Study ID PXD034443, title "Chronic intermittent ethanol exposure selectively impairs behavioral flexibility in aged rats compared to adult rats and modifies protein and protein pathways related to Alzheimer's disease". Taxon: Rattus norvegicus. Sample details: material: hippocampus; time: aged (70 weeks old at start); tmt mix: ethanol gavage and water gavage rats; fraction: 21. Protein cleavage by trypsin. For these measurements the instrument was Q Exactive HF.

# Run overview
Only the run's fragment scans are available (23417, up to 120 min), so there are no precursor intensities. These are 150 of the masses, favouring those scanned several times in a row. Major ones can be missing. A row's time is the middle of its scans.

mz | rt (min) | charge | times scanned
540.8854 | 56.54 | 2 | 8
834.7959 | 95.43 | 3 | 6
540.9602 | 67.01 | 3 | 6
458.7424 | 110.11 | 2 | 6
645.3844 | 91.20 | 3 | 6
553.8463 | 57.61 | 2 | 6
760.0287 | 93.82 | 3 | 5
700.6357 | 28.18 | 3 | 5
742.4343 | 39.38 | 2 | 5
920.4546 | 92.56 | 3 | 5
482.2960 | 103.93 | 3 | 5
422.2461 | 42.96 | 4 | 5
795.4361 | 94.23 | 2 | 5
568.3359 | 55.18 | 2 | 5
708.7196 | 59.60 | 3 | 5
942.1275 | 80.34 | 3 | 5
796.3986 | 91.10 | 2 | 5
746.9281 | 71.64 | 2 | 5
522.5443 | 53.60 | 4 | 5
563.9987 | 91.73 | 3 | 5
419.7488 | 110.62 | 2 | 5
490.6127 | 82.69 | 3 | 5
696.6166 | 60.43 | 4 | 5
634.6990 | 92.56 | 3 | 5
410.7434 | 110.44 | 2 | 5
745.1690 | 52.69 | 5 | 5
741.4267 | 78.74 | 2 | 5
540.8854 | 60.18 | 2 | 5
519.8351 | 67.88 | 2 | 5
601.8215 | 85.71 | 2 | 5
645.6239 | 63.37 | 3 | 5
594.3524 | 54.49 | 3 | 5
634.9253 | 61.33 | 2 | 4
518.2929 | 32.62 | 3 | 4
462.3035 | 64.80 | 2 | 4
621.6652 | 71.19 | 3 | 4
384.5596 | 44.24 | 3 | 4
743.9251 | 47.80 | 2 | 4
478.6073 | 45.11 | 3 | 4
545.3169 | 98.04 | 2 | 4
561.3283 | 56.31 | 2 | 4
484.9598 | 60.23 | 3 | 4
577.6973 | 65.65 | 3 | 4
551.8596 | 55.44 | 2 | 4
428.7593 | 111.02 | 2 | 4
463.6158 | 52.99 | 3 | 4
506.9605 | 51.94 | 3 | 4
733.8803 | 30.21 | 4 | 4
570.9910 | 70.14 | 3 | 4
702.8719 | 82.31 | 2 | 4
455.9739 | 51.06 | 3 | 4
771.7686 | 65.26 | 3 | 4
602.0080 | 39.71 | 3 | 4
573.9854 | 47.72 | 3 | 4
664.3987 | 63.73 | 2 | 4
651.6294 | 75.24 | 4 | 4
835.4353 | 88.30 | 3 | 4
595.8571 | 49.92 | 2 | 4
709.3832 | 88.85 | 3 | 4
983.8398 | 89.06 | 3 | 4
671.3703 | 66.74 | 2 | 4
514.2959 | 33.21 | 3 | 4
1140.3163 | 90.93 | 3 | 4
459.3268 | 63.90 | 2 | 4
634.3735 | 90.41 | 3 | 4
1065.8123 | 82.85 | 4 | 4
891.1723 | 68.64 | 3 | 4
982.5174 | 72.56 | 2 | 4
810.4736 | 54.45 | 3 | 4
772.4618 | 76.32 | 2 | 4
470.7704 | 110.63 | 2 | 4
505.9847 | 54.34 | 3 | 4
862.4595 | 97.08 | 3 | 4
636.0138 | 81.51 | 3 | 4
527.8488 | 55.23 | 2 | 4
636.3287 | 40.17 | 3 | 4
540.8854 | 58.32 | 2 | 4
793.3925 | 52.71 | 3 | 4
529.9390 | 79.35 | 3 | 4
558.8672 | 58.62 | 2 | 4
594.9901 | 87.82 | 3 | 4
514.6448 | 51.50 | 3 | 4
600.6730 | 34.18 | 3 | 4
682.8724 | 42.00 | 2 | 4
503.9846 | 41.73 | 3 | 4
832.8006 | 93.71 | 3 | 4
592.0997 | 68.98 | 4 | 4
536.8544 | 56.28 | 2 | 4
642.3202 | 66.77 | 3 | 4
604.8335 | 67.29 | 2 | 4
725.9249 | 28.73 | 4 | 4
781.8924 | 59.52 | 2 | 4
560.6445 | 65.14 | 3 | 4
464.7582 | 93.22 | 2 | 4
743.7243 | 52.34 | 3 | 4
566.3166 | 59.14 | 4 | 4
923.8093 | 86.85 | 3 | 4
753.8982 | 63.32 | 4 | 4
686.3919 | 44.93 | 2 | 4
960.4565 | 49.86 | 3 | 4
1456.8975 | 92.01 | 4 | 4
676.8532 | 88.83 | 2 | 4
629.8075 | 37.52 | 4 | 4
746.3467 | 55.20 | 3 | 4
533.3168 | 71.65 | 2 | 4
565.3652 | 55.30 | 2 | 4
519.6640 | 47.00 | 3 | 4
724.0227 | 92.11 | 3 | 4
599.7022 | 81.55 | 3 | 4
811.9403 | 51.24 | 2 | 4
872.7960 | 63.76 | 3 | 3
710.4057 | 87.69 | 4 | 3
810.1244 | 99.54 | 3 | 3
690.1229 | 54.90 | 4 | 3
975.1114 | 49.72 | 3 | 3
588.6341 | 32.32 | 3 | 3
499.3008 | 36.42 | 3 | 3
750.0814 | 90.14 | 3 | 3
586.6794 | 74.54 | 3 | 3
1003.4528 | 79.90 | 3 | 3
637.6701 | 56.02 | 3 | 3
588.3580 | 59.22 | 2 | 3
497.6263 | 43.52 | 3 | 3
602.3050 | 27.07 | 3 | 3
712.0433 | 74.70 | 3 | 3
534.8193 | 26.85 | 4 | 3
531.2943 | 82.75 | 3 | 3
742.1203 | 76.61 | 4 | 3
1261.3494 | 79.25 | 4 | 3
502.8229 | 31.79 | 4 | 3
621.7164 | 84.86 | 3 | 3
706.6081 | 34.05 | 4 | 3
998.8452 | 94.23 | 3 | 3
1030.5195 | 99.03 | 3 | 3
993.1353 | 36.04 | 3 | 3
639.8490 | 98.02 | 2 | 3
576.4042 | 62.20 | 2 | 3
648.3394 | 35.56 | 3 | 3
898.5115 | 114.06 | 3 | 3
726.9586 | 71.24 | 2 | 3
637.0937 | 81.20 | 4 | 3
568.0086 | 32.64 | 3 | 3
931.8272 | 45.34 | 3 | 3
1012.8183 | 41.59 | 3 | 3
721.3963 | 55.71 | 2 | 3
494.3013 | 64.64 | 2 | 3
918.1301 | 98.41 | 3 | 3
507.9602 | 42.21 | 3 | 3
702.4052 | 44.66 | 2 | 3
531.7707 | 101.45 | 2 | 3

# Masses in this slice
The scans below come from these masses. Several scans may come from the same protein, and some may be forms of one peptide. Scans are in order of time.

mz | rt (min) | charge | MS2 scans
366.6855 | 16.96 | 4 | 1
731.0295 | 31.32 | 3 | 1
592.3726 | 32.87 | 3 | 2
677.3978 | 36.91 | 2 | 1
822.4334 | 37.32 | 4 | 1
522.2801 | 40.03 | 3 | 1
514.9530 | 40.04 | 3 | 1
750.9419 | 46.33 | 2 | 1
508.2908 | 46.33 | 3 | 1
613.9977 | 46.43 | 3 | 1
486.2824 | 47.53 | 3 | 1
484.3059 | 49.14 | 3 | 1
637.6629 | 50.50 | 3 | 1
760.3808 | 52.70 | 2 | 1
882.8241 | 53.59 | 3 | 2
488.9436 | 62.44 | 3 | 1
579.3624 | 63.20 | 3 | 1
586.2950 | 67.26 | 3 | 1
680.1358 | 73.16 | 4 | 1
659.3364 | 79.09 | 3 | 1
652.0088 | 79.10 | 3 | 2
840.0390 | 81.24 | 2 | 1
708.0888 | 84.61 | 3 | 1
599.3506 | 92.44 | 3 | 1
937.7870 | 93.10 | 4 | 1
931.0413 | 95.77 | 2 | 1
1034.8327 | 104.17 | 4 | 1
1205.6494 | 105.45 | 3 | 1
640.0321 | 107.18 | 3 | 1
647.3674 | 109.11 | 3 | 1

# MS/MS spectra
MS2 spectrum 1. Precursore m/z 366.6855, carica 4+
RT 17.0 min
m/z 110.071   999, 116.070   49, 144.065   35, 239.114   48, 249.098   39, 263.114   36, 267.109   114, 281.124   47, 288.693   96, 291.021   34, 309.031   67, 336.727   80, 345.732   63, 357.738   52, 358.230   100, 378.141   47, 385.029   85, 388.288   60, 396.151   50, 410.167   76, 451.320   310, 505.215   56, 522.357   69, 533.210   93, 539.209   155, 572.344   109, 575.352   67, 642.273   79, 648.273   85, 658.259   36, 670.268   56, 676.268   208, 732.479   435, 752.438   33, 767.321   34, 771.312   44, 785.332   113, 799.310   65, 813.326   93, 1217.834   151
Ions assigned: y1 at 451.32, y2 at 522.36, b1 at 144.07, b2 at 281.12, b3 at 410.17, b4 at 539.21, b5 at 676.27, b6 at 813.33, b2-H2O at 263.11, b5-H2O at 658.26, a1 at 116.07, a5 at 648.27, a6 at 785.33, int(HE-CO) at 239.11, int(HE-H2O) at 249.10, int(HE) at 267.11, int(HEE-H2O) at 378.14, int(HEE) at 396.15, int(HEEH) at 533.21, immonium H at 110.07
Suggested sequence: [+42.0106]-THEEHHEAK[+304.2071] [near certain]
Protein: ATP-dependent 6-phosphofructokinase, muscle type (Pfkm, P47858)

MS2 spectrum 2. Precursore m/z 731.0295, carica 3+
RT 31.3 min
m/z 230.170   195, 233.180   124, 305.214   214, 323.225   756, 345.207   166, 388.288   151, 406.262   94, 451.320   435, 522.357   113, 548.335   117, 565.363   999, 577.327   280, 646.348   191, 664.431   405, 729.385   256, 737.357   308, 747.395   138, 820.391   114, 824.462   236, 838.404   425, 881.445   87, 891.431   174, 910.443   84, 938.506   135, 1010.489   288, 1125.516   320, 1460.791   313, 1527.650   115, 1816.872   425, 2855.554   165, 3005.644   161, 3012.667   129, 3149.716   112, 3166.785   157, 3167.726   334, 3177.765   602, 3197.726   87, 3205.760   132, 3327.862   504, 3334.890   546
Ions assigned: y1 at 451.32, y2 at 565.36, y3 at 664.43, y4 at 824.46, y5 at 938.51, b1 at 406.26, b3 at 577.33, b4 at 737.36, b5 at 838.40, b7 at 1010.49, b8 at 1125.52, b11 at 1527.65, y2-NH3 at 548.34, b5-H2O at 820.39, b6-H2O at 891.43, tag ion at 305.21
Suggested sequence: [+304.2071]-TGNC[+57.0215]TATDQNC[+57.0215]VNK[+304.2071] [near certain]
Protein: Potassium voltage-gated channel subfamily A member 1 (Kcna1, P10499)

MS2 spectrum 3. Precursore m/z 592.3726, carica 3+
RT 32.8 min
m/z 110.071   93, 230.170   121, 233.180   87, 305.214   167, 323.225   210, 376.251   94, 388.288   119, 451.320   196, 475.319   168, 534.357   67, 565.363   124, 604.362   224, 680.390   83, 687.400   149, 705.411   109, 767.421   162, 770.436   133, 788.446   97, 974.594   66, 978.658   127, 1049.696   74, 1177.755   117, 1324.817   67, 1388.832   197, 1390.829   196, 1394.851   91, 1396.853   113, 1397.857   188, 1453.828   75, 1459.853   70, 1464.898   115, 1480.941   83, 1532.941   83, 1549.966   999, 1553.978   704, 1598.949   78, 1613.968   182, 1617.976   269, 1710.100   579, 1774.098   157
Ions assigned: y1 at 451.32, b3 at 978.66, b4 at 1049.70, b5 at 1177.76, y2-CH4SO at 534.36, y6-CH4SO at 974.59, tag ion at 305.21
Suggested sequence: [+304.2071]-K[+304.2071]LQAQM[+15.9949]K[+304.2071] [very likely]
Protein: Myosin-10 (Myh10, Q9JLT0) (or a close relative)
Looks chimeric with: [+304.2071]-AVETTAQSDNK[+304.2071]/3 at m/z 591.33, with b2 at 475.32, y2 at 565.36, b3 at 604.36, y3 at 680.39, b4 at 705.41, y4 at 767.42

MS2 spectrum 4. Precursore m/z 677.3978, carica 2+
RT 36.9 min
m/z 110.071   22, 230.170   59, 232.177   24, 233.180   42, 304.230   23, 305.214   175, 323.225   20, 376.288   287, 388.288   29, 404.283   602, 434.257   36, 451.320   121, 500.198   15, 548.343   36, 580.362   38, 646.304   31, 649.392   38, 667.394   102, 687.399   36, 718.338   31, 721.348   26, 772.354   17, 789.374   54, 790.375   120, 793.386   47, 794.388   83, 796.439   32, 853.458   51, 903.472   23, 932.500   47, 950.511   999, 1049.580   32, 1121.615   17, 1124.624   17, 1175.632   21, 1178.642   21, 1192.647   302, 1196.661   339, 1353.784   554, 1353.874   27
Ions assigned: y1 at 451.32, y2 at 580.36, y3 at 667.39, y4 at 796.44, y5 at 853.46, y6 at 950.51, b1 at 404.28, b4 at 687.40, b6 at 903.47, y6-H2O at 932.50, a1 at 376.29, p at 1353.78, int(PGESE) at 500.20, tag ion at 305.21
Suggested sequence: [+304.2071]-VPGESEK[+304.2071] [near certain]
Protein: Beta-1-syntrophin (Sntb1, A6HRH8)

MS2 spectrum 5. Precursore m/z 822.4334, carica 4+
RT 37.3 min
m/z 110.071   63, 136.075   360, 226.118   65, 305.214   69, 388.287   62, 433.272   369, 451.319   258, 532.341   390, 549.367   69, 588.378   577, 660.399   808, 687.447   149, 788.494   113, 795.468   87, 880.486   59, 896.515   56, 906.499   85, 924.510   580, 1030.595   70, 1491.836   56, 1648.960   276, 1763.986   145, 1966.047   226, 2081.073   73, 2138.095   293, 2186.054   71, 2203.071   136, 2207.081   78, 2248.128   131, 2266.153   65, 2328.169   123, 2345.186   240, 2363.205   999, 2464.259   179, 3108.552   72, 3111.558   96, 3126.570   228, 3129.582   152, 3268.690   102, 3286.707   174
Ions assigned: y1 at 451.32, y2 at 588.38, y3 at 687.45, y4 at 788.49, y6 at 1030.60, y9 at 1648.96, y10 at 1763.99, y12 at 1966.05, y13 at 2081.07, y14 at 2138.10, y15 at 2266.15, y16 at 2363.21, y17 at 2464.26, b1 at 433.27, b2 at 532.34, b3 at 660.40, b5 at 924.51, y15-H2O at 2248.13, y16-H2O at 2345.19, b5-H2O at 906.50, a5 at 896.52, p at 3286.71, int(PQ) at 226.12, immonium H at 110.07, immonium Y at 136.08, tag ion at 305.21
Suggested sequence: [+304.2071]-QVQYTPQGDSDDGK[+304.2071]ENQTVHK[+304.2071] [near certain]
Protein: Glutaminase kidney isoform, mitochondrial (Gls, P13264)

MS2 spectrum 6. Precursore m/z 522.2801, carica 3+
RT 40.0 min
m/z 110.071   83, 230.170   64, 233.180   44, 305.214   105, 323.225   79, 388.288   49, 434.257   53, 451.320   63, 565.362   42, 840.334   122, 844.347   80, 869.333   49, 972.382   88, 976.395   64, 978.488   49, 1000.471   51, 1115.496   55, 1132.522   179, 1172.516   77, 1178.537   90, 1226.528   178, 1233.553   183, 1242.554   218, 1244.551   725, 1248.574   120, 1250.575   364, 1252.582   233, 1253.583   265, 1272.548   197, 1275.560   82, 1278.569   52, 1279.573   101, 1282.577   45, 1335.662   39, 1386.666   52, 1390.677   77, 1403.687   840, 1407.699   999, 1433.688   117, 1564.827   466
Ions assigned: y1 at 451.32, y2 at 565.36, b1 at 434.26, b7 at 1000.47, p at 1564.83, tag ion at 305.21
Suggested sequence: [+304.2071]-EMVAAGDNK[+304.2071] + a sodium ion in place of a proton (+21.982 Da) (site open) [long shot]
Protein: Glutaminase kidney isoform, mitochondrial (Gls, P13264), if the peptide is right

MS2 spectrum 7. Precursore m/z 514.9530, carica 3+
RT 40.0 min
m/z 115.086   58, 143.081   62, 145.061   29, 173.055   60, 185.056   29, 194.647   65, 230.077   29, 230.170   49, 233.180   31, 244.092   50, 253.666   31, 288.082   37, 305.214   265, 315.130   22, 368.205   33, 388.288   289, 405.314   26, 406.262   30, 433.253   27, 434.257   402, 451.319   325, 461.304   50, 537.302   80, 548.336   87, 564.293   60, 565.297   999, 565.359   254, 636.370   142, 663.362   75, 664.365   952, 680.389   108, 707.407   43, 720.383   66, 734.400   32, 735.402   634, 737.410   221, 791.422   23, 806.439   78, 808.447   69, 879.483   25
Ions assigned: y1 at 451.32, y2 at 565.36, y3 at 680.39, y4 at 737.41, y5 at 808.45, y6 at 879.48, b1 at 434.26, b2 at 565.30, b3 at 664.37, b4 at 735.40, b5 at 806.44, y2-NH3 at 548.34, y3-NH3 at 663.36, y4-NH3 at 720.38, y5-NH3 at 791.42, a1 at 406.26, a2 at 537.30, a3 at 636.37, a4 at 707.41, int(AA-CO) at 115.09, int(AA) at 143.08, int(GD-CO) at 145.06, int(GD) at 173.06, int(DN) at 230.08, int(AGD) at 244.09, int(AAGD) at 315.13, tag ion at 305.21
Suggested sequence: [+304.2071]-EMVAAGDNK[+304.2071] [near certain]
Protein: Glutaminase kidney isoform, mitochondrial (Gls, P13264)

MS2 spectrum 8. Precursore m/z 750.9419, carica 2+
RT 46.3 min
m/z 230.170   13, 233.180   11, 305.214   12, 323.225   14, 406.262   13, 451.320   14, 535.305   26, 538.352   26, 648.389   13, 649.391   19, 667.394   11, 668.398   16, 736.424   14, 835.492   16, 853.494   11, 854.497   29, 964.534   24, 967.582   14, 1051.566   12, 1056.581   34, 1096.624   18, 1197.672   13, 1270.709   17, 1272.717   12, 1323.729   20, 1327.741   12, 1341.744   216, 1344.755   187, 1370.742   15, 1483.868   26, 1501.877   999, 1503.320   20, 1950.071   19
Ions assigned: y1 at 451.32, y2 at 538.35, y3 at 667.39, y5 at 853.49, b1 at 406.26, b2 at 535.31, b3 at 648.39, y5-H2O at 835.49, tag ion at 305.21
Suggested sequence: [+304.2071]-TEISVESK[+304.2071] [very likely]
Protein: Twinfilin actin-binding protein 2 (Twf2, B0BMY7)

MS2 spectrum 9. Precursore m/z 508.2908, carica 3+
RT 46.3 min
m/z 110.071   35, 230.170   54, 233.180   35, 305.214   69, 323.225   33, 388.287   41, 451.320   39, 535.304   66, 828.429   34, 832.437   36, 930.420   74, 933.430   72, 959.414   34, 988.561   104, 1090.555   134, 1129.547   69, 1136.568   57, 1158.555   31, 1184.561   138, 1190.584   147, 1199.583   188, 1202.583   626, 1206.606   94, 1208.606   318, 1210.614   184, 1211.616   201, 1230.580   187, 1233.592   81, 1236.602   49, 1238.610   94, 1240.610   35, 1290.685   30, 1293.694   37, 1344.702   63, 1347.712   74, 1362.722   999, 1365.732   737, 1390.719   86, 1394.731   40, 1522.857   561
Ions assigned: -
Suggested sequence: unknown

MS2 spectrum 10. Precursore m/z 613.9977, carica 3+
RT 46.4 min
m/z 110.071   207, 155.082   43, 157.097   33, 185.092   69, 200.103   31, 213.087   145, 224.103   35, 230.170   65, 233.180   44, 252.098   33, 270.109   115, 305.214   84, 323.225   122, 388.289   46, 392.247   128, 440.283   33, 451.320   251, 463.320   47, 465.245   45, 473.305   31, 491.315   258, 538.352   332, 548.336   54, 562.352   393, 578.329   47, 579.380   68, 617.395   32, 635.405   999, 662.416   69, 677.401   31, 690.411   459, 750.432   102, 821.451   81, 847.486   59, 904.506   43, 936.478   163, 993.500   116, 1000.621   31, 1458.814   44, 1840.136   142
Ions assigned: y1 at 451.32, y2 at 538.35, y3 at 635.41, y4 at 750.43, y5 at 847.49, y6 at 904.51, b1 at 392.25, b2 at 491.32, b3 at 562.35, b4 at 690.41, b5 at 821.45, b6 at 936.48, b7 at 993.50, y3-H2O at 617.40, b2-H2O at 473.31, a2 at 463.32, a4 at 662.42, int(GP) at 155.08, int(PS-CO) at 157.10, int(PS) at 185.09, int(AQ) at 200.10, int(PD) at 213.09, int(DGP) at 270.11, tag ion at 305.21
Suggested sequence: [+304.2071]-SVAQMDGPDPSK[+304.2071] [near certain]
Protein: Nicotinamide-nucleotide adenylyltransferase (Nmnat3, F7F588)

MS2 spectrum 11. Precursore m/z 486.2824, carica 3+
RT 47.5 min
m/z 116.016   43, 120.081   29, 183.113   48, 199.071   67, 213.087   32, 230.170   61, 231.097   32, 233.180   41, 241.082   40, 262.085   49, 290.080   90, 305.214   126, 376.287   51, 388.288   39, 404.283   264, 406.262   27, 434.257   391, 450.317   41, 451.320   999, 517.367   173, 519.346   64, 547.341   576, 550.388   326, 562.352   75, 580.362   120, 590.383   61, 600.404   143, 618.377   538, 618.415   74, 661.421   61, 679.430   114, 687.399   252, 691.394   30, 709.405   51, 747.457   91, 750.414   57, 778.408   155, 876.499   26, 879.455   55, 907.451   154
Ions assigned: y1 at 451.32, y2 at 550.39, y3 at 679.43, b1 at 434.26, b2 at 547.34, b3 at 618.38, b4 at 778.41, b5 at 907.45, y3-H2O at 661.42, a1 at 406.26, a2 at 519.35, a3 at 590.38, a4 at 750.41, a5 at 879.46, int(C[+57.0215]E-CO) at 262.09, int(C[+57.0215]E) at 290.08, tag ion at 305.21
Suggested sequence: [+304.2071]-ELAC[+57.0215]EVK[+304.2071] [near certain]
Protein: Myosin-10 (Myh10, Q9JLT0)

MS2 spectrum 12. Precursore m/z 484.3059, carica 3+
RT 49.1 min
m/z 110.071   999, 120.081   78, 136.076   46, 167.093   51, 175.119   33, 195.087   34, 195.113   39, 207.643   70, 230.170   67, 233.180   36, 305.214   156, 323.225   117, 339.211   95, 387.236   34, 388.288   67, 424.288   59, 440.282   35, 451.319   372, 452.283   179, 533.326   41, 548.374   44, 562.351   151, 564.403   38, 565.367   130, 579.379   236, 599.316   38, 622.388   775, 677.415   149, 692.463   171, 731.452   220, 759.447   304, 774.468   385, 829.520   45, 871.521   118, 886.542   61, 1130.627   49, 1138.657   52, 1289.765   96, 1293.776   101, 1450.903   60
Ions assigned: y1 at 451.32, y2 at 579.38, y3 at 692.46, b4 at 759.45, y2-NH3 at 562.35, a4 at 731.45, p at 1450.90, immonium H at 110.07, immonium F at 120.08, tag ion at 305.21
Suggested sequence: [+304.2071]-HLGFLQK[+304.2071] [likely]; else [+304.2071]-FIHVAQK[+304.2071] [long shot]
Another sequence also explains some of the peaks.
Protein: Serine/threonine-protein kinase ATR (Atr, D3Z822), if the peptide is right

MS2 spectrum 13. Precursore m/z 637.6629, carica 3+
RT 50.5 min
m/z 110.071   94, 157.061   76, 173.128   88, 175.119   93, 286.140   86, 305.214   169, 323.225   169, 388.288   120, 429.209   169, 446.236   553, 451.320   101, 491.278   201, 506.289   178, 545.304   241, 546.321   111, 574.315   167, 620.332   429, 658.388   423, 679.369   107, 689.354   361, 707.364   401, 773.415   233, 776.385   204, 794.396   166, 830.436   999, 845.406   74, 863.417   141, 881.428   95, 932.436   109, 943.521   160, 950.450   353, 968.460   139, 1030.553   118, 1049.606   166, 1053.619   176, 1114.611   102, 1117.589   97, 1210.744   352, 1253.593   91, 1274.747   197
Ions assigned: y1 at 175.12, y4 at 446.24, y5 at 545.30, y6 at 658.39, y7 at 773.42, y8 at 830.44, y9 at 943.52, y10 at 1030.55, y11 at 1117.59, b3 at 506.29, b4 at 620.33, b5 at 707.36, b6 at 794.40, b7 at 881.43, b8 at 968.46, b11 at 1253.59, y4-NH3 at 429.21, b5-H2O at 689.35, b6-H2O at 776.39, b7-H2O at 863.42, b8-H2O at 950.45, a5 at 679.37, int(LGD) at 286.14, tag ion at 305.21
Suggested sequence: [+304.2071]-SGGNSSSSLGDIVPSSR [near certain]
Protein: Voltage-dependent L-type calcium channel subunit beta-2 (Cacnb2, Q8VGC3)

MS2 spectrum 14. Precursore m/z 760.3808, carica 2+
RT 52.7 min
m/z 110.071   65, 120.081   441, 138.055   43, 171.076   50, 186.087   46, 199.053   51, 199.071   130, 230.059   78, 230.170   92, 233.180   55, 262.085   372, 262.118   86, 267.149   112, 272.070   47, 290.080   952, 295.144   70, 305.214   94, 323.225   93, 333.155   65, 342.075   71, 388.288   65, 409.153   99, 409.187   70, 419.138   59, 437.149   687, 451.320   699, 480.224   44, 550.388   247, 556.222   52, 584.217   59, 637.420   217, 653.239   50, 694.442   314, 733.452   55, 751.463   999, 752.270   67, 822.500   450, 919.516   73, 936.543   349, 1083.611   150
Ions assigned: y1 at 451.32, y2 at 550.39, y3 at 637.42, y4 at 694.44, y5 at 751.46, y6 at 822.50, y7 at 936.54, y8 at 1083.61, b2 at 290.08, b3 at 437.15, b4 at 584.22, y5-H2O at 733.45, y7-NH3 at 919.52, b2-H2O at 272.07, b3-H2O at 419.14, b6-NH3 at 752.27, a2 at 262.09, a3 at 409.15, a4 at 556.22, int(NA) at 186.09, int(FN) at 262.12, int(FF-CO) at 267.15, int(FF) at 295.14, int(FNA) at 333.16, int(FFN) at 409.19, int(FFNA) at 480.22, immonium F at 120.08, tag ion at 305.21
Suggested sequence: C[+57.0215]EFFNAGGSVK[+304.2071] [near certain]
Protein: Cystathionine beta-synthase (Cbs, P32232)

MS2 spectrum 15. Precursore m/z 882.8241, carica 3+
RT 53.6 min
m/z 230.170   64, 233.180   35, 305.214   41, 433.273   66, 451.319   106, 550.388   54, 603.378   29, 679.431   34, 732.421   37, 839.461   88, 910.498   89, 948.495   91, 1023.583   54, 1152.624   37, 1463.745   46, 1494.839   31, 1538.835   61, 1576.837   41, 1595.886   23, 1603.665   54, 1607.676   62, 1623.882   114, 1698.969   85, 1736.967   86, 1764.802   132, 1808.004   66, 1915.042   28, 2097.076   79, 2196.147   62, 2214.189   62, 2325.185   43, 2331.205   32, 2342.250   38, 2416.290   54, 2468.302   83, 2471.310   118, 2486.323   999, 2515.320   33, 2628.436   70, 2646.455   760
Compared with scan 11, the neutral mass is about 1189.63 Da heavier. Recurring here: that scan's y1, y2 and y3. Moved by the same mass: scan 11's b1 to 1623.88 (b9 here), b2 to 1736.97 (b10 here), b3 to 1808.00 (b11 here), b5 to 2097.08 (b13 here).
Ions assigned: y1 at 451.32, y2 at 550.39, y3 at 679.43, y4 at 839.46, y5 at 910.50, y6 at 1023.58, y7 at 1152.62, y9 at 1698.97, y11 at 1915.04, y14 at 2214.19, b1 at 433.27, b3 at 603.38, b4 at 732.42, b6 at 948.50, b8 at 1494.84, b9 at 1623.88, b10 at 1736.97, b11 at 1808.00, b13 at 2097.08, b14 at 2196.15, a9 at 1595.89, p at 2646.46, tag ion at 305.21
Suggested sequence: [+304.2071]-QGLETDNK[+304.2071]ELAC[+57.0215]EVK[+304.2071] [near certain]
Protein: Myosin-10 (Myh10, Q9JLT0)

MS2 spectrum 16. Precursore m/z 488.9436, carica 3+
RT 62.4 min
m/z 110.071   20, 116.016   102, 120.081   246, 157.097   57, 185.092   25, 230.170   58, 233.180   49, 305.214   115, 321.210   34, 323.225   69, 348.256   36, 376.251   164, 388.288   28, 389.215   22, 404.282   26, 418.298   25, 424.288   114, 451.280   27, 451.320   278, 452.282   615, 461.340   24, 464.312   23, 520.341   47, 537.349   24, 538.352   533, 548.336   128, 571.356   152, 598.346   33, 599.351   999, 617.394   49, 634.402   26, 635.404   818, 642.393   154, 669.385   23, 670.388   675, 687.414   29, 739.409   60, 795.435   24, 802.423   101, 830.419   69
Ions assigned: y1 at 451.32, y2 at 538.35, y3 at 635.40, y4 at 795.44, b1 at 452.28, b2 at 599.35, b3 at 670.39, b4 at 830.42, y2-H2O at 520.34, y3-H2O at 617.39, y4-H2O++ at 389.22, a1 at 424.29, a2 at 571.36, a3 at 642.39, a4 at 802.42, int(PS-CO) at 157.10, int(PS) at 185.09, immonium F at 120.08, tag ion at 305.21
Suggested sequence: [+304.2071]-FFAC[+57.0215]PSK[+304.2071] [near certain]
Protein: Potassium voltage-gated channel subfamily A member 1 (Kcna1, P10499) (or a close relative)

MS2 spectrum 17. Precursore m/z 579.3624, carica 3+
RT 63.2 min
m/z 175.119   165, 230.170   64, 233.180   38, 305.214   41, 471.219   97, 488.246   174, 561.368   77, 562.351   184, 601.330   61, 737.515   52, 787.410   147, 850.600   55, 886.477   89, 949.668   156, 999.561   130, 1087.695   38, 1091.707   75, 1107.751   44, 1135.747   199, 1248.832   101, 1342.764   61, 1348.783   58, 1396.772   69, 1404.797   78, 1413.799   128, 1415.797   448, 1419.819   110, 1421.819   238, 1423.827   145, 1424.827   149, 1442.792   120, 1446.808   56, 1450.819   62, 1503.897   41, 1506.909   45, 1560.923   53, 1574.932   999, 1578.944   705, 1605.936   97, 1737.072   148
Ions assigned: y1 at 175.12, y4 at 488.25, y5 at 601.33, y6 at 787.41, y7 at 886.48, y8 at 999.56, b1 at 737.52, b2 at 850.60, b3 at 949.67, b4 at 1135.75, b5 at 1248.83, y4-NH3 at 471.22, a4 at 1107.75, tag ion at 305.21
Suggested sequence: [+304.2071]-K[+304.2071]LVWIPSER [near certain]
Protein: Myosin-10 (Myh10, Q9JLT0)

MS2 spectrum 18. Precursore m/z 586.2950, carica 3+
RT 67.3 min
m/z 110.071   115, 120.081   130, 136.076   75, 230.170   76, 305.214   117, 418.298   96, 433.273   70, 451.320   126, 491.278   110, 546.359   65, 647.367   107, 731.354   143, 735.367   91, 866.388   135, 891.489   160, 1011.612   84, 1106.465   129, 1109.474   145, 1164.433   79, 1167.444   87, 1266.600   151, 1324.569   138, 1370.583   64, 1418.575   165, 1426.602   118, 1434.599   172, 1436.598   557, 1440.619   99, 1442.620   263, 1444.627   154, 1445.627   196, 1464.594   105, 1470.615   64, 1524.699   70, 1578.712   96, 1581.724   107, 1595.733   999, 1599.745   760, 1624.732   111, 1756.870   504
Ions assigned: -
Suggested sequence: no confident match

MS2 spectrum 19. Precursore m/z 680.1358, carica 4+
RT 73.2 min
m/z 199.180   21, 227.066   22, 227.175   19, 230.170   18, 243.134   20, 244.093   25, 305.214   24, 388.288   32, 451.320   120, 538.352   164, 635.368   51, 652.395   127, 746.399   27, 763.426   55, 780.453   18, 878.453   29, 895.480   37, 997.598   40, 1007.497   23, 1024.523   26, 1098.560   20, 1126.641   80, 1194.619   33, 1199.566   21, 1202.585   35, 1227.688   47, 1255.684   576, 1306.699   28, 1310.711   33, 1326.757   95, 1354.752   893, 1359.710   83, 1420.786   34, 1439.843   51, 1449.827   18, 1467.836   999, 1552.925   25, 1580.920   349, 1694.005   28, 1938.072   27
Ions assigned: y1 at 451.32, y2 at 538.35, y3 at 652.40, y4 at 780.45, y5 at 895.48, y6 at 1024.52, b3 at 997.60, b4 at 1126.64, b5 at 1255.68, b6 at 1354.75, b7 at 1467.84, b8 at 1580.92, b9 at 1694.01, b11 at 1938.07, y3-NH3 at 635.37, y4-NH3 at 763.43, y5-NH3 at 878.45, y6-NH3 at 1007.50, b7-H2O at 1449.83, a5 at 1227.69, a6 at 1326.76, a7 at 1439.84, a8 at 1552.93, int(LL-CO) at 199.18, int(LL) at 227.18, int(LE) at 243.13, int(DQ) at 244.09, tag ion at 305.21
Suggested sequence: [+304.2071]-K[+304.2071]MEEEVLLLEDQNSK[+304.2071] [near certain]
Protein: Myosin-10 (Myh10, Q9JLT0)

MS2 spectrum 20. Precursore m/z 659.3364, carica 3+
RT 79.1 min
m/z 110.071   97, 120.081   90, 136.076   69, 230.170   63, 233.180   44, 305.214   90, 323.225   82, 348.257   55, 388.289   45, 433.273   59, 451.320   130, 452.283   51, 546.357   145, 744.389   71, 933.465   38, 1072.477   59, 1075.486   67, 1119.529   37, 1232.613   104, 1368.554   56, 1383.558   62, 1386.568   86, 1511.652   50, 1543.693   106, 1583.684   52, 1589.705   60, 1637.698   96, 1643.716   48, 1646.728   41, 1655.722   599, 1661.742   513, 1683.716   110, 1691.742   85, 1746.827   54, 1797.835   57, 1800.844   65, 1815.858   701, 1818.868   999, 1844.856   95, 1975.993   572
Ions assigned: y1 at 451.32, y5 at 933.47, y7 at 1119.53, y8 at 1232.61, b1 at 452.28, b3 at 744.39, p at 1975.99, immonium F at 120.08, immonium Y at 136.08, tag ion at 305.21
Suggested sequence: [+304.2071]-FYELGEEAMEK[+304.2071], carrying a sodium ion in place of a proton (+21.982 Da) at an undetermined site [toss-up]
Protein: Potassium voltage-gated channel subfamily A member 1 (Kcna1, P10499), if the peptide is right

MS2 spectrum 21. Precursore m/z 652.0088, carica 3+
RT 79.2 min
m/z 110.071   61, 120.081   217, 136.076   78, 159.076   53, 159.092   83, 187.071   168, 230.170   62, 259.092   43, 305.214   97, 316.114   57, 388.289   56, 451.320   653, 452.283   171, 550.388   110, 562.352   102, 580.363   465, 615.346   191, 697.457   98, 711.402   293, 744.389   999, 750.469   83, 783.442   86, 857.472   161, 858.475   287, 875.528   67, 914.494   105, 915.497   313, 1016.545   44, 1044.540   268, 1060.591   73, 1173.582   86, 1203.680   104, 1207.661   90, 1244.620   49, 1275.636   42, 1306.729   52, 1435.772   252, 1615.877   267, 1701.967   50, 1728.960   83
Ions assigned: y1 at 451.32, y2 at 580.36, y3 at 711.40, b1 at 452.28, b2 at 615.35, b3 at 744.39, b4 at 857.47, b5 at 914.49, y2-H2O at 562.35, int(GE-CO) at 159.08, int(GE) at 187.07, int(EE) at 259.09, int(GEE) at 316.11, immonium F at 120.08, immonium Y at 136.08, tag ion at 305.21
Suggested sequence: [+304.2071]-FYELGEEAMEK[+304.2071] [near certain]
Protein: Potassium voltage-gated channel subfamily A member 1 (Kcna1, P10499)

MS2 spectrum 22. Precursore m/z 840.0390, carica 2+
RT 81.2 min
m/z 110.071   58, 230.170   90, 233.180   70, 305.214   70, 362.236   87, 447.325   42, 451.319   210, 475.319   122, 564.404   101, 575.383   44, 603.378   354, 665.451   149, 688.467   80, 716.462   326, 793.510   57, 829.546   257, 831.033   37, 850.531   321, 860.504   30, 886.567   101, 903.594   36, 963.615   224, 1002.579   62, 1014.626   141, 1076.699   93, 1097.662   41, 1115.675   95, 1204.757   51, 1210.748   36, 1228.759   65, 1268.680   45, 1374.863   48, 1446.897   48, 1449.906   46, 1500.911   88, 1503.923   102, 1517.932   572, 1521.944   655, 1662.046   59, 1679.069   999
Ions assigned: y1 at 451.32, y2 at 564.40, y3 at 665.45, y4 at 793.51, y5 at 850.53, y6 at 963.62, y7 at 1076.70, y8 at 1204.76, b1 at 362.24, b2 at 475.32, b3 at 603.38, b4 at 716.46, b5 at 829.55, b6 at 886.57, b7 at 1014.63, b8 at 1115.68, b9 at 1228.76, b8-H2O at 1097.66, b9-H2O at 1210.75, a2 at 447.33, a3 at 575.38, a4 at 688.47, p-H2O++ at 831.03, p at 1679.07, tag ion at 305.21
Suggested sequence: [+304.2071]-GLQILGQTLK[+304.2071] [near certain]
Protein: Potassium voltage-gated channel subfamily A member 1 (Kcna1, P10499) (or a close relative)

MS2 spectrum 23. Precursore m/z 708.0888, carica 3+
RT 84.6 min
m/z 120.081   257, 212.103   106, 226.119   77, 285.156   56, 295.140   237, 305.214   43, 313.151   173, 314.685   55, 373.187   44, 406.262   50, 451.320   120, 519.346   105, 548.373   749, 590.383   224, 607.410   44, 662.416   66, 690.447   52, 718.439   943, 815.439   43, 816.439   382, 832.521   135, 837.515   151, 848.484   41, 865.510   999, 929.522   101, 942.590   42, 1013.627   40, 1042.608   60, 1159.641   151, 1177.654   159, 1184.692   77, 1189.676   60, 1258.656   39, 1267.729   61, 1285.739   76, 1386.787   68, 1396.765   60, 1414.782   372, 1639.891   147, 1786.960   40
Ions assigned: y1 at 451.32, y2 at 548.37, y3 at 662.42, y5 at 832.52, b1 at 406.26, b2 at 519.35, b3 at 590.38, b4 at 718.44, b5 at 865.51, b8 at 1177.65, b5-NH3 at 848.48, b8-H2O at 1159.64, b10-NH3 at 1386.79, a4 at 690.45, a5 at 837.52, int(PN) at 212.10, int(LGN) at 285.16, int(PNT-H2O) at 295.14, int(PNT) at 313.15, int(QFP) at 373.19, immonium F at 120.08, tag ion at 305.21
Suggested sequence: [+304.2071]-TLAQFPNTLLGNPK[+304.2071] [near certain]
Protein: Potassium voltage-gated channel subfamily A member 1 (Kcna1, P10499)

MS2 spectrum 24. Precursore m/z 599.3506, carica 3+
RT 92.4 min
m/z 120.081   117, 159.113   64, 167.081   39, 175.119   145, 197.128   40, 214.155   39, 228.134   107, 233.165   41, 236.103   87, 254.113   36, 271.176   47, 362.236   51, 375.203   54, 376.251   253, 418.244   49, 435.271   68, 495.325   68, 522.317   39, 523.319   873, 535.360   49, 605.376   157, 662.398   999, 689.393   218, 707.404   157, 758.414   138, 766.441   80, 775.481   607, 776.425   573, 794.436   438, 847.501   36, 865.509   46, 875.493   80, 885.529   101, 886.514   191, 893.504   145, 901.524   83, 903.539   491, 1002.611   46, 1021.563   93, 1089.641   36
Ions assigned: y1 at 175.12, y3 at 435.27, y5 at 605.38, y6 at 662.40, y7 at 775.48, y8 at 903.54, y9 at 1002.61, y10 at 1089.64, b1 at 376.25, b2 at 523.32, b4 at 707.40, b5 at 794.44, b6 at 893.50, b7 at 1021.56, y2-NH3 at 271.18, y3-NH3 at 418.24, y8-NH3 at 886.51, b4-H2O at 689.39, b5-H2O at 776.43, b6-H2O at 875.49, a2 at 495.33, a5 at 766.44, a6 at 865.51, int(VQ) at 228.13, int(GGLF) at 375.20, immonium F at 120.08
Suggested sequence: [+304.2071]-AFPSSVQIGGLFIR [near certain]
Protein: Glutamate receptor 4 (Gria4, P19493)

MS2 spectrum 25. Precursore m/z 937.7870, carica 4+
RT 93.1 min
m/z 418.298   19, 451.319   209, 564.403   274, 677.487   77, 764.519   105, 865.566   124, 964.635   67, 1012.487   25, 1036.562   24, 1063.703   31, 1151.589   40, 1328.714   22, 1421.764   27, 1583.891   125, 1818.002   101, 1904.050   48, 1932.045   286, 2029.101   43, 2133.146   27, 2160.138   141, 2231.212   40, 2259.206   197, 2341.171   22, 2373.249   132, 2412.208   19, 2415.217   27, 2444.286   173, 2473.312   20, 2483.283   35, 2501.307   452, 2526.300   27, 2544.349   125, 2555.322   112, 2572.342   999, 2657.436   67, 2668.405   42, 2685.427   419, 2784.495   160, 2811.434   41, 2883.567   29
Ions assigned: y1 at 451.32, y2 at 564.40, y3 at 677.49, y4 at 764.52, y5 at 865.57, y6 at 964.64, y7 at 1063.70, b1 at 418.30, b6 at 1036.56, b7 at 1151.59, b8 at 1583.89, b10 at 1818.00, b11 at 1932.05, b12 at 2029.10, b13 at 2160.14, b14 at 2259.21, b15 at 2373.25, b16 at 2444.29, b17 at 2501.31, b18 at 2572.34, b19 at 2685.43, b20 at 2784.50, b21 at 2883.57, b17-H2O at 2483.28, b18-NH3 at 2555.32, b19-NH3 at 2668.41, a11 at 1904.05, a14 at 2231.21, a17 at 2473.31, a18 at 2544.35, a19 at 2657.44
Suggested sequence: [+304.2071]-LFLNEDDK[+304.2071]PHNPMVNAGAIVVTSLIK[+304.2071] [near certain]
Protein: Glutaminase kidney isoform, mitochondrial (Gls, P13264)

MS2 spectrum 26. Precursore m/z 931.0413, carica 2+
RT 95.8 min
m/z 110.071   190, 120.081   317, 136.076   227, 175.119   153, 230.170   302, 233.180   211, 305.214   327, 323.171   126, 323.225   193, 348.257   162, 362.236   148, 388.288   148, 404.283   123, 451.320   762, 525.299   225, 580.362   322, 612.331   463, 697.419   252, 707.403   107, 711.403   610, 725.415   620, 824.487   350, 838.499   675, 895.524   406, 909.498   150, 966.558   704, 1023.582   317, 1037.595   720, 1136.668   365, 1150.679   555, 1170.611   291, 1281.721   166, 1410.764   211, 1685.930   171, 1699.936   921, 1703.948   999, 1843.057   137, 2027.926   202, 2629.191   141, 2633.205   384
Ions assigned: y1 at 451.32, y2 at 580.36, y3 at 711.40, y4 at 824.49, y5 at 895.52, y6 at 1023.58, y7 at 1136.67, b1 at 362.24, b2 at 525.30, b3 at 612.33, b4 at 725.42, b5 at 838.50, b6 at 966.56, b7 at 1037.60, b8 at 1150.68, b9 at 1281.72, b10 at 1410.76, b4-H2O at 707.40, a4 at 697.42, immonium Y at 136.08, tag ion at 305.21
Suggested sequence: [+304.2071]-GYSILQAIMEK[+304.2071] [near certain]
Protein: Glutamate receptor 4 (Gria4, P19493)

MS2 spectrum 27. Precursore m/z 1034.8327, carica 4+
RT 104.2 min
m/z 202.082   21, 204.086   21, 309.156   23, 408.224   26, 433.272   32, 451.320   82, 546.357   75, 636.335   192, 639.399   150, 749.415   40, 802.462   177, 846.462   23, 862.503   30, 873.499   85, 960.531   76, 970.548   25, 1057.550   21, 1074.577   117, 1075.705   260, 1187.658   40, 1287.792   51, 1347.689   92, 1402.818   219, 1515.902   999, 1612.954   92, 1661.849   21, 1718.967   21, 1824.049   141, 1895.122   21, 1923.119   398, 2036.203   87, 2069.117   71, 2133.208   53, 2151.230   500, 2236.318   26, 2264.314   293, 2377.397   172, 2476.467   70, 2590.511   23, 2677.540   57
Ions assigned: -
Suggested sequence: none found

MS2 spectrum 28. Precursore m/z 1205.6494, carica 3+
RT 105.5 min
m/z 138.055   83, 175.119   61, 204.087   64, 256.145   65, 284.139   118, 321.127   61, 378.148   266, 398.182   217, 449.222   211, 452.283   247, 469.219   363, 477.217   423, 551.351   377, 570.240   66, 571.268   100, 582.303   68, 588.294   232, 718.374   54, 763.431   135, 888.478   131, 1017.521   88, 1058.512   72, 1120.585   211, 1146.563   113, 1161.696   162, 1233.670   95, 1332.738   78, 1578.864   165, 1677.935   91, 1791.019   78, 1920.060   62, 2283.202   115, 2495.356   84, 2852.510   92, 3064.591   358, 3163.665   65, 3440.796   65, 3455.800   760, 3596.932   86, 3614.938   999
Ions assigned: y1 at 175.12, y6 at 718.37, y8 at 888.48, y9 at 1017.52, y10 at 1146.56, y11 at 1578.86, y12 at 1677.94, y13 at 1791.02, y14 at 1920.06, y17 at 2283.20, y19 at 2495.36, y22 at 2852.51, y24 at 3064.59, y25 at 3163.67, b1 at 452.28, b2 at 551.35, b4 at 763.43, b7 at 1120.59, b8 at 1233.67, b9 at 1332.74, b25 at 3440.80, p at 3614.94, int(PDLED) at 570.24
Suggested sequence: [+304.2071]-FVPDLEDIVSFEELVK[+304.2071]EEGLAEETLR [near certain]
Protein: WASH complex subunit 4 (Washc4, A0ABK0LHS6)

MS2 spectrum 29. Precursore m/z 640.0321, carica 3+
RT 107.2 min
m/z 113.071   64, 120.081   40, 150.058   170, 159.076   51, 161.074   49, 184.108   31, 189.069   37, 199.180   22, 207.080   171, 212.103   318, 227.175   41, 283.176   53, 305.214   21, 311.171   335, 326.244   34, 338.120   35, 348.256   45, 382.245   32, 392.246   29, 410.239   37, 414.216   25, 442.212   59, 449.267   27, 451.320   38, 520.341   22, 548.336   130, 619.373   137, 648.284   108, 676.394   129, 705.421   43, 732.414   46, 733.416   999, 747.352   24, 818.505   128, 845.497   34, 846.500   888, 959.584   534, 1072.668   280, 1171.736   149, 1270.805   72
Ions assigned: y1 at 150.06, y2 at 207.08, y3 at 338.12, y6 at 648.28, y7 at 747.35, b1 at 392.25, b2 at 449.27, b3 at 548.34, b4 at 619.37, b5 at 676.39, b6 at 733.42, b7 at 846.50, b8 at 959.58, b9 at 1072.67, b10 at 1171.74, b11 at 1270.81, y2-H2O at 189.07, a3 at 520.34, a6 at 705.42, a7 at 818.51, int(PN-CO) at 184.11, int(IL-CO) at 199.18, int(PN) at 212.10, int(IL) at 227.18, int(VPN) at 311.17, int(LLV) at 326.24, int(VVPN) at 410.24, int(PNVM) at 442.21, tag ion at 305.21
Suggested sequence: [+304.2071]-SGVAGGILLVVPNVMGM [near certain]
Protein: Glutaminase kidney isoform, mitochondrial (Gls, P13264)

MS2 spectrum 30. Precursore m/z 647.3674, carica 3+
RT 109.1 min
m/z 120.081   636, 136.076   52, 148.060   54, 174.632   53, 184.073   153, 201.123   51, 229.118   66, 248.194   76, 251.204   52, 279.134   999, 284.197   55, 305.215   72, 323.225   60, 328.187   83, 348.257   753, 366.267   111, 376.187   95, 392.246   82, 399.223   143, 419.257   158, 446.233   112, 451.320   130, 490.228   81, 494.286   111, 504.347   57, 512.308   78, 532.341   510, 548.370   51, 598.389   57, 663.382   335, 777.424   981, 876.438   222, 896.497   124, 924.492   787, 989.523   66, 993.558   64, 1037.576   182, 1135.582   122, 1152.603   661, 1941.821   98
Ions assigned: y2 at 279.13, b1 at 419.26, b2 at 532.34, b3 at 663.38, b4 at 777.42, b5 at 924.49, b6 at 1037.58, b7 at 1152.60, b7-NH3 at 1135.58, a2 at 504.35, a5 at 896.50, int(ID-CO) at 201.12, int(ID) at 229.12, int(IVA) at 284.20, int(DIV) at 328.19, int(FID) at 376.19, int(DIVA) at 399.22, int(NFID) at 490.23, immonium F at 120.08, immonium Y at 136.08, tag ion at 305.22
Suggested sequence: [+304.2071]-NIMNFIDIVAIIPY [near certain]
Protein: Potassium voltage-gated channel subfamily A member 1 (Kcna1, P10499)

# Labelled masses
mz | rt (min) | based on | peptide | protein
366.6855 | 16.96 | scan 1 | [+42.0106]-THEEHHEAK[+304.2071] | Pfkm
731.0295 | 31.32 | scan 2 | [+304.2071]-TGNC[+57.0215]TATDQNC[+57.0215]VNK[+304.2071] | Kcna1
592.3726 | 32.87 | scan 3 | [+304.2071]-K[+304.2071]LQAQM[+15.9949]K[+304.2071] | Myh10 (or a close relative)
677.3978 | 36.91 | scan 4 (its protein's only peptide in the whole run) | [+304.2071]-VPGESEK[+304.2071] | Sntb1 (rests on one peptide)
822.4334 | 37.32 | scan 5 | [+304.2071]-QVQYTPQGDSDDGK[+304.2071]ENQTVHK[+304.2071] | Gls
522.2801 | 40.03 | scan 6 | [+304.2071]-EMVAAGDNK[+304.2071], carrying a sodium ion in place of a proton (+21.982 Da) at an undetermined site (only a guess) | Gls, if the peptide is right
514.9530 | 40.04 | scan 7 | [+304.2071]-EMVAAGDNK[+304.2071] | Gls
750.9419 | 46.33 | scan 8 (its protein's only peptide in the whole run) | [+304.2071]-TEISVESK[+304.2071] | Twf2 (rests on one peptide)
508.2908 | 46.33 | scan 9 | unlabelled | -
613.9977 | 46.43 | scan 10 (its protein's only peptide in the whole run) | [+304.2071]-SVAQMDGPDPSK[+304.2071] | Nmnat3 (rests on one peptide)
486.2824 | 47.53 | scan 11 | [+304.2071]-ELAC[+57.0215]EVK[+304.2071] | Myh10
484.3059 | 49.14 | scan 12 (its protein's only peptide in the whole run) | [+304.2071]-HLGFLQK[+304.2071] (uncertain) | Atr, if the peptide is right (rests on one peptide)
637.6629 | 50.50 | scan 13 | [+304.2071]-SGGNSSSSLGDIVPSSR | Cacnb2
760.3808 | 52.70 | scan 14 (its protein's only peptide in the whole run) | C[+57.0215]EFFNAGGSVK[+304.2071] | Cbs (rests on one peptide)
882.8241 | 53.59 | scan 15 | [+304.2071]-QGLETDNK[+304.2071]ELAC[+57.0215]EVK[+304.2071] | Myh10
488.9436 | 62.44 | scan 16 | [+304.2071]-FFAC[+57.0215]PSK[+304.2071] | Kcna1 (or a close relative)
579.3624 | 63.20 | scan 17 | [+304.2071]-K[+304.2071]LVWIPSER | Myh10
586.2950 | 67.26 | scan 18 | unlabelled | -
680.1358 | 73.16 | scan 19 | [+304.2071]-K[+304.2071]MEEEVLLLEDQNSK[+304.2071] | Myh10
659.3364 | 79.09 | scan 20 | [+304.2071]-FYELGEEAMEK[+304.2071] with a sodium ion in place of a proton (+21.982 Da); the site is not settled (only a guess) | Kcna1, if the peptide is right
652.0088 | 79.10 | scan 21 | [+304.2071]-FYELGEEAMEK[+304.2071] | Kcna1
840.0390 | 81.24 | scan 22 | [+304.2071]-GLQILGQTLK[+304.2071] | Kcna1 (or a close relative)
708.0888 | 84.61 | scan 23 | [+304.2071]-TLAQFPNTLLGNPK[+304.2071] | Kcna1
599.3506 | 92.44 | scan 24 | [+304.2071]-AFPSSVQIGGLFIR | Gria4
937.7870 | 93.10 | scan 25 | [+304.2071]-LFLNEDDK[+304.2071]PHNPMVNAGAIVVTSLIK[+304.2071] | Gls
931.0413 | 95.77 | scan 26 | [+304.2071]-GYSILQAIMEK[+304.2071] | Gria4
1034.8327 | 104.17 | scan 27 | unlabelled | -
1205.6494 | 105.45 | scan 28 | [+304.2071]-FVPDLEDIVSFEELVK[+304.2071]EEGLAEETLR | Washc4
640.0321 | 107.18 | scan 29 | [+304.2071]-SGVAGGILLVVPNVMGM | Gls
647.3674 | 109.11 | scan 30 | [+304.2071]-NIMNFIDIVAIIPY | Kcna1

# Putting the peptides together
- Scans 2, 16, 21, 22, 23 and 30: 6 peptides of Potassium voltage-gated channel subfamily A member 1 (Kcna1, P10499). These scans cover residues 54-67, 119-129, 240-246, 252-265, 311-320 and 475-488 of its 495 residues. 2 of the peptides could also come from a close relative. Scan 20 may belong here too.
- Scans 3, 11, 15, 17 and 19: 5 peptides of Myosin-10 (Myh10, Q9JLT0). These scans cover residues 34-42, 982-996, 1227-1241 and 1649-1655 of its 1976 residues. 1 of the peptides could also come from a close relative.
- Scans 5, 7, 25 and 29: 4 peptides of Glutaminase kidney isoform, mitochondrial (Gls, P13264). These scans cover residues 127-135, 326-351, 487-503 and 648-668 of its 674 residues. Scan 6 may belong here too.
- Scans 24 and 26: 2 peptides of Glutamate receptor 4 (Gria4, P19493). These scans cover residues 22-35 and 163-173 of its 902 residues.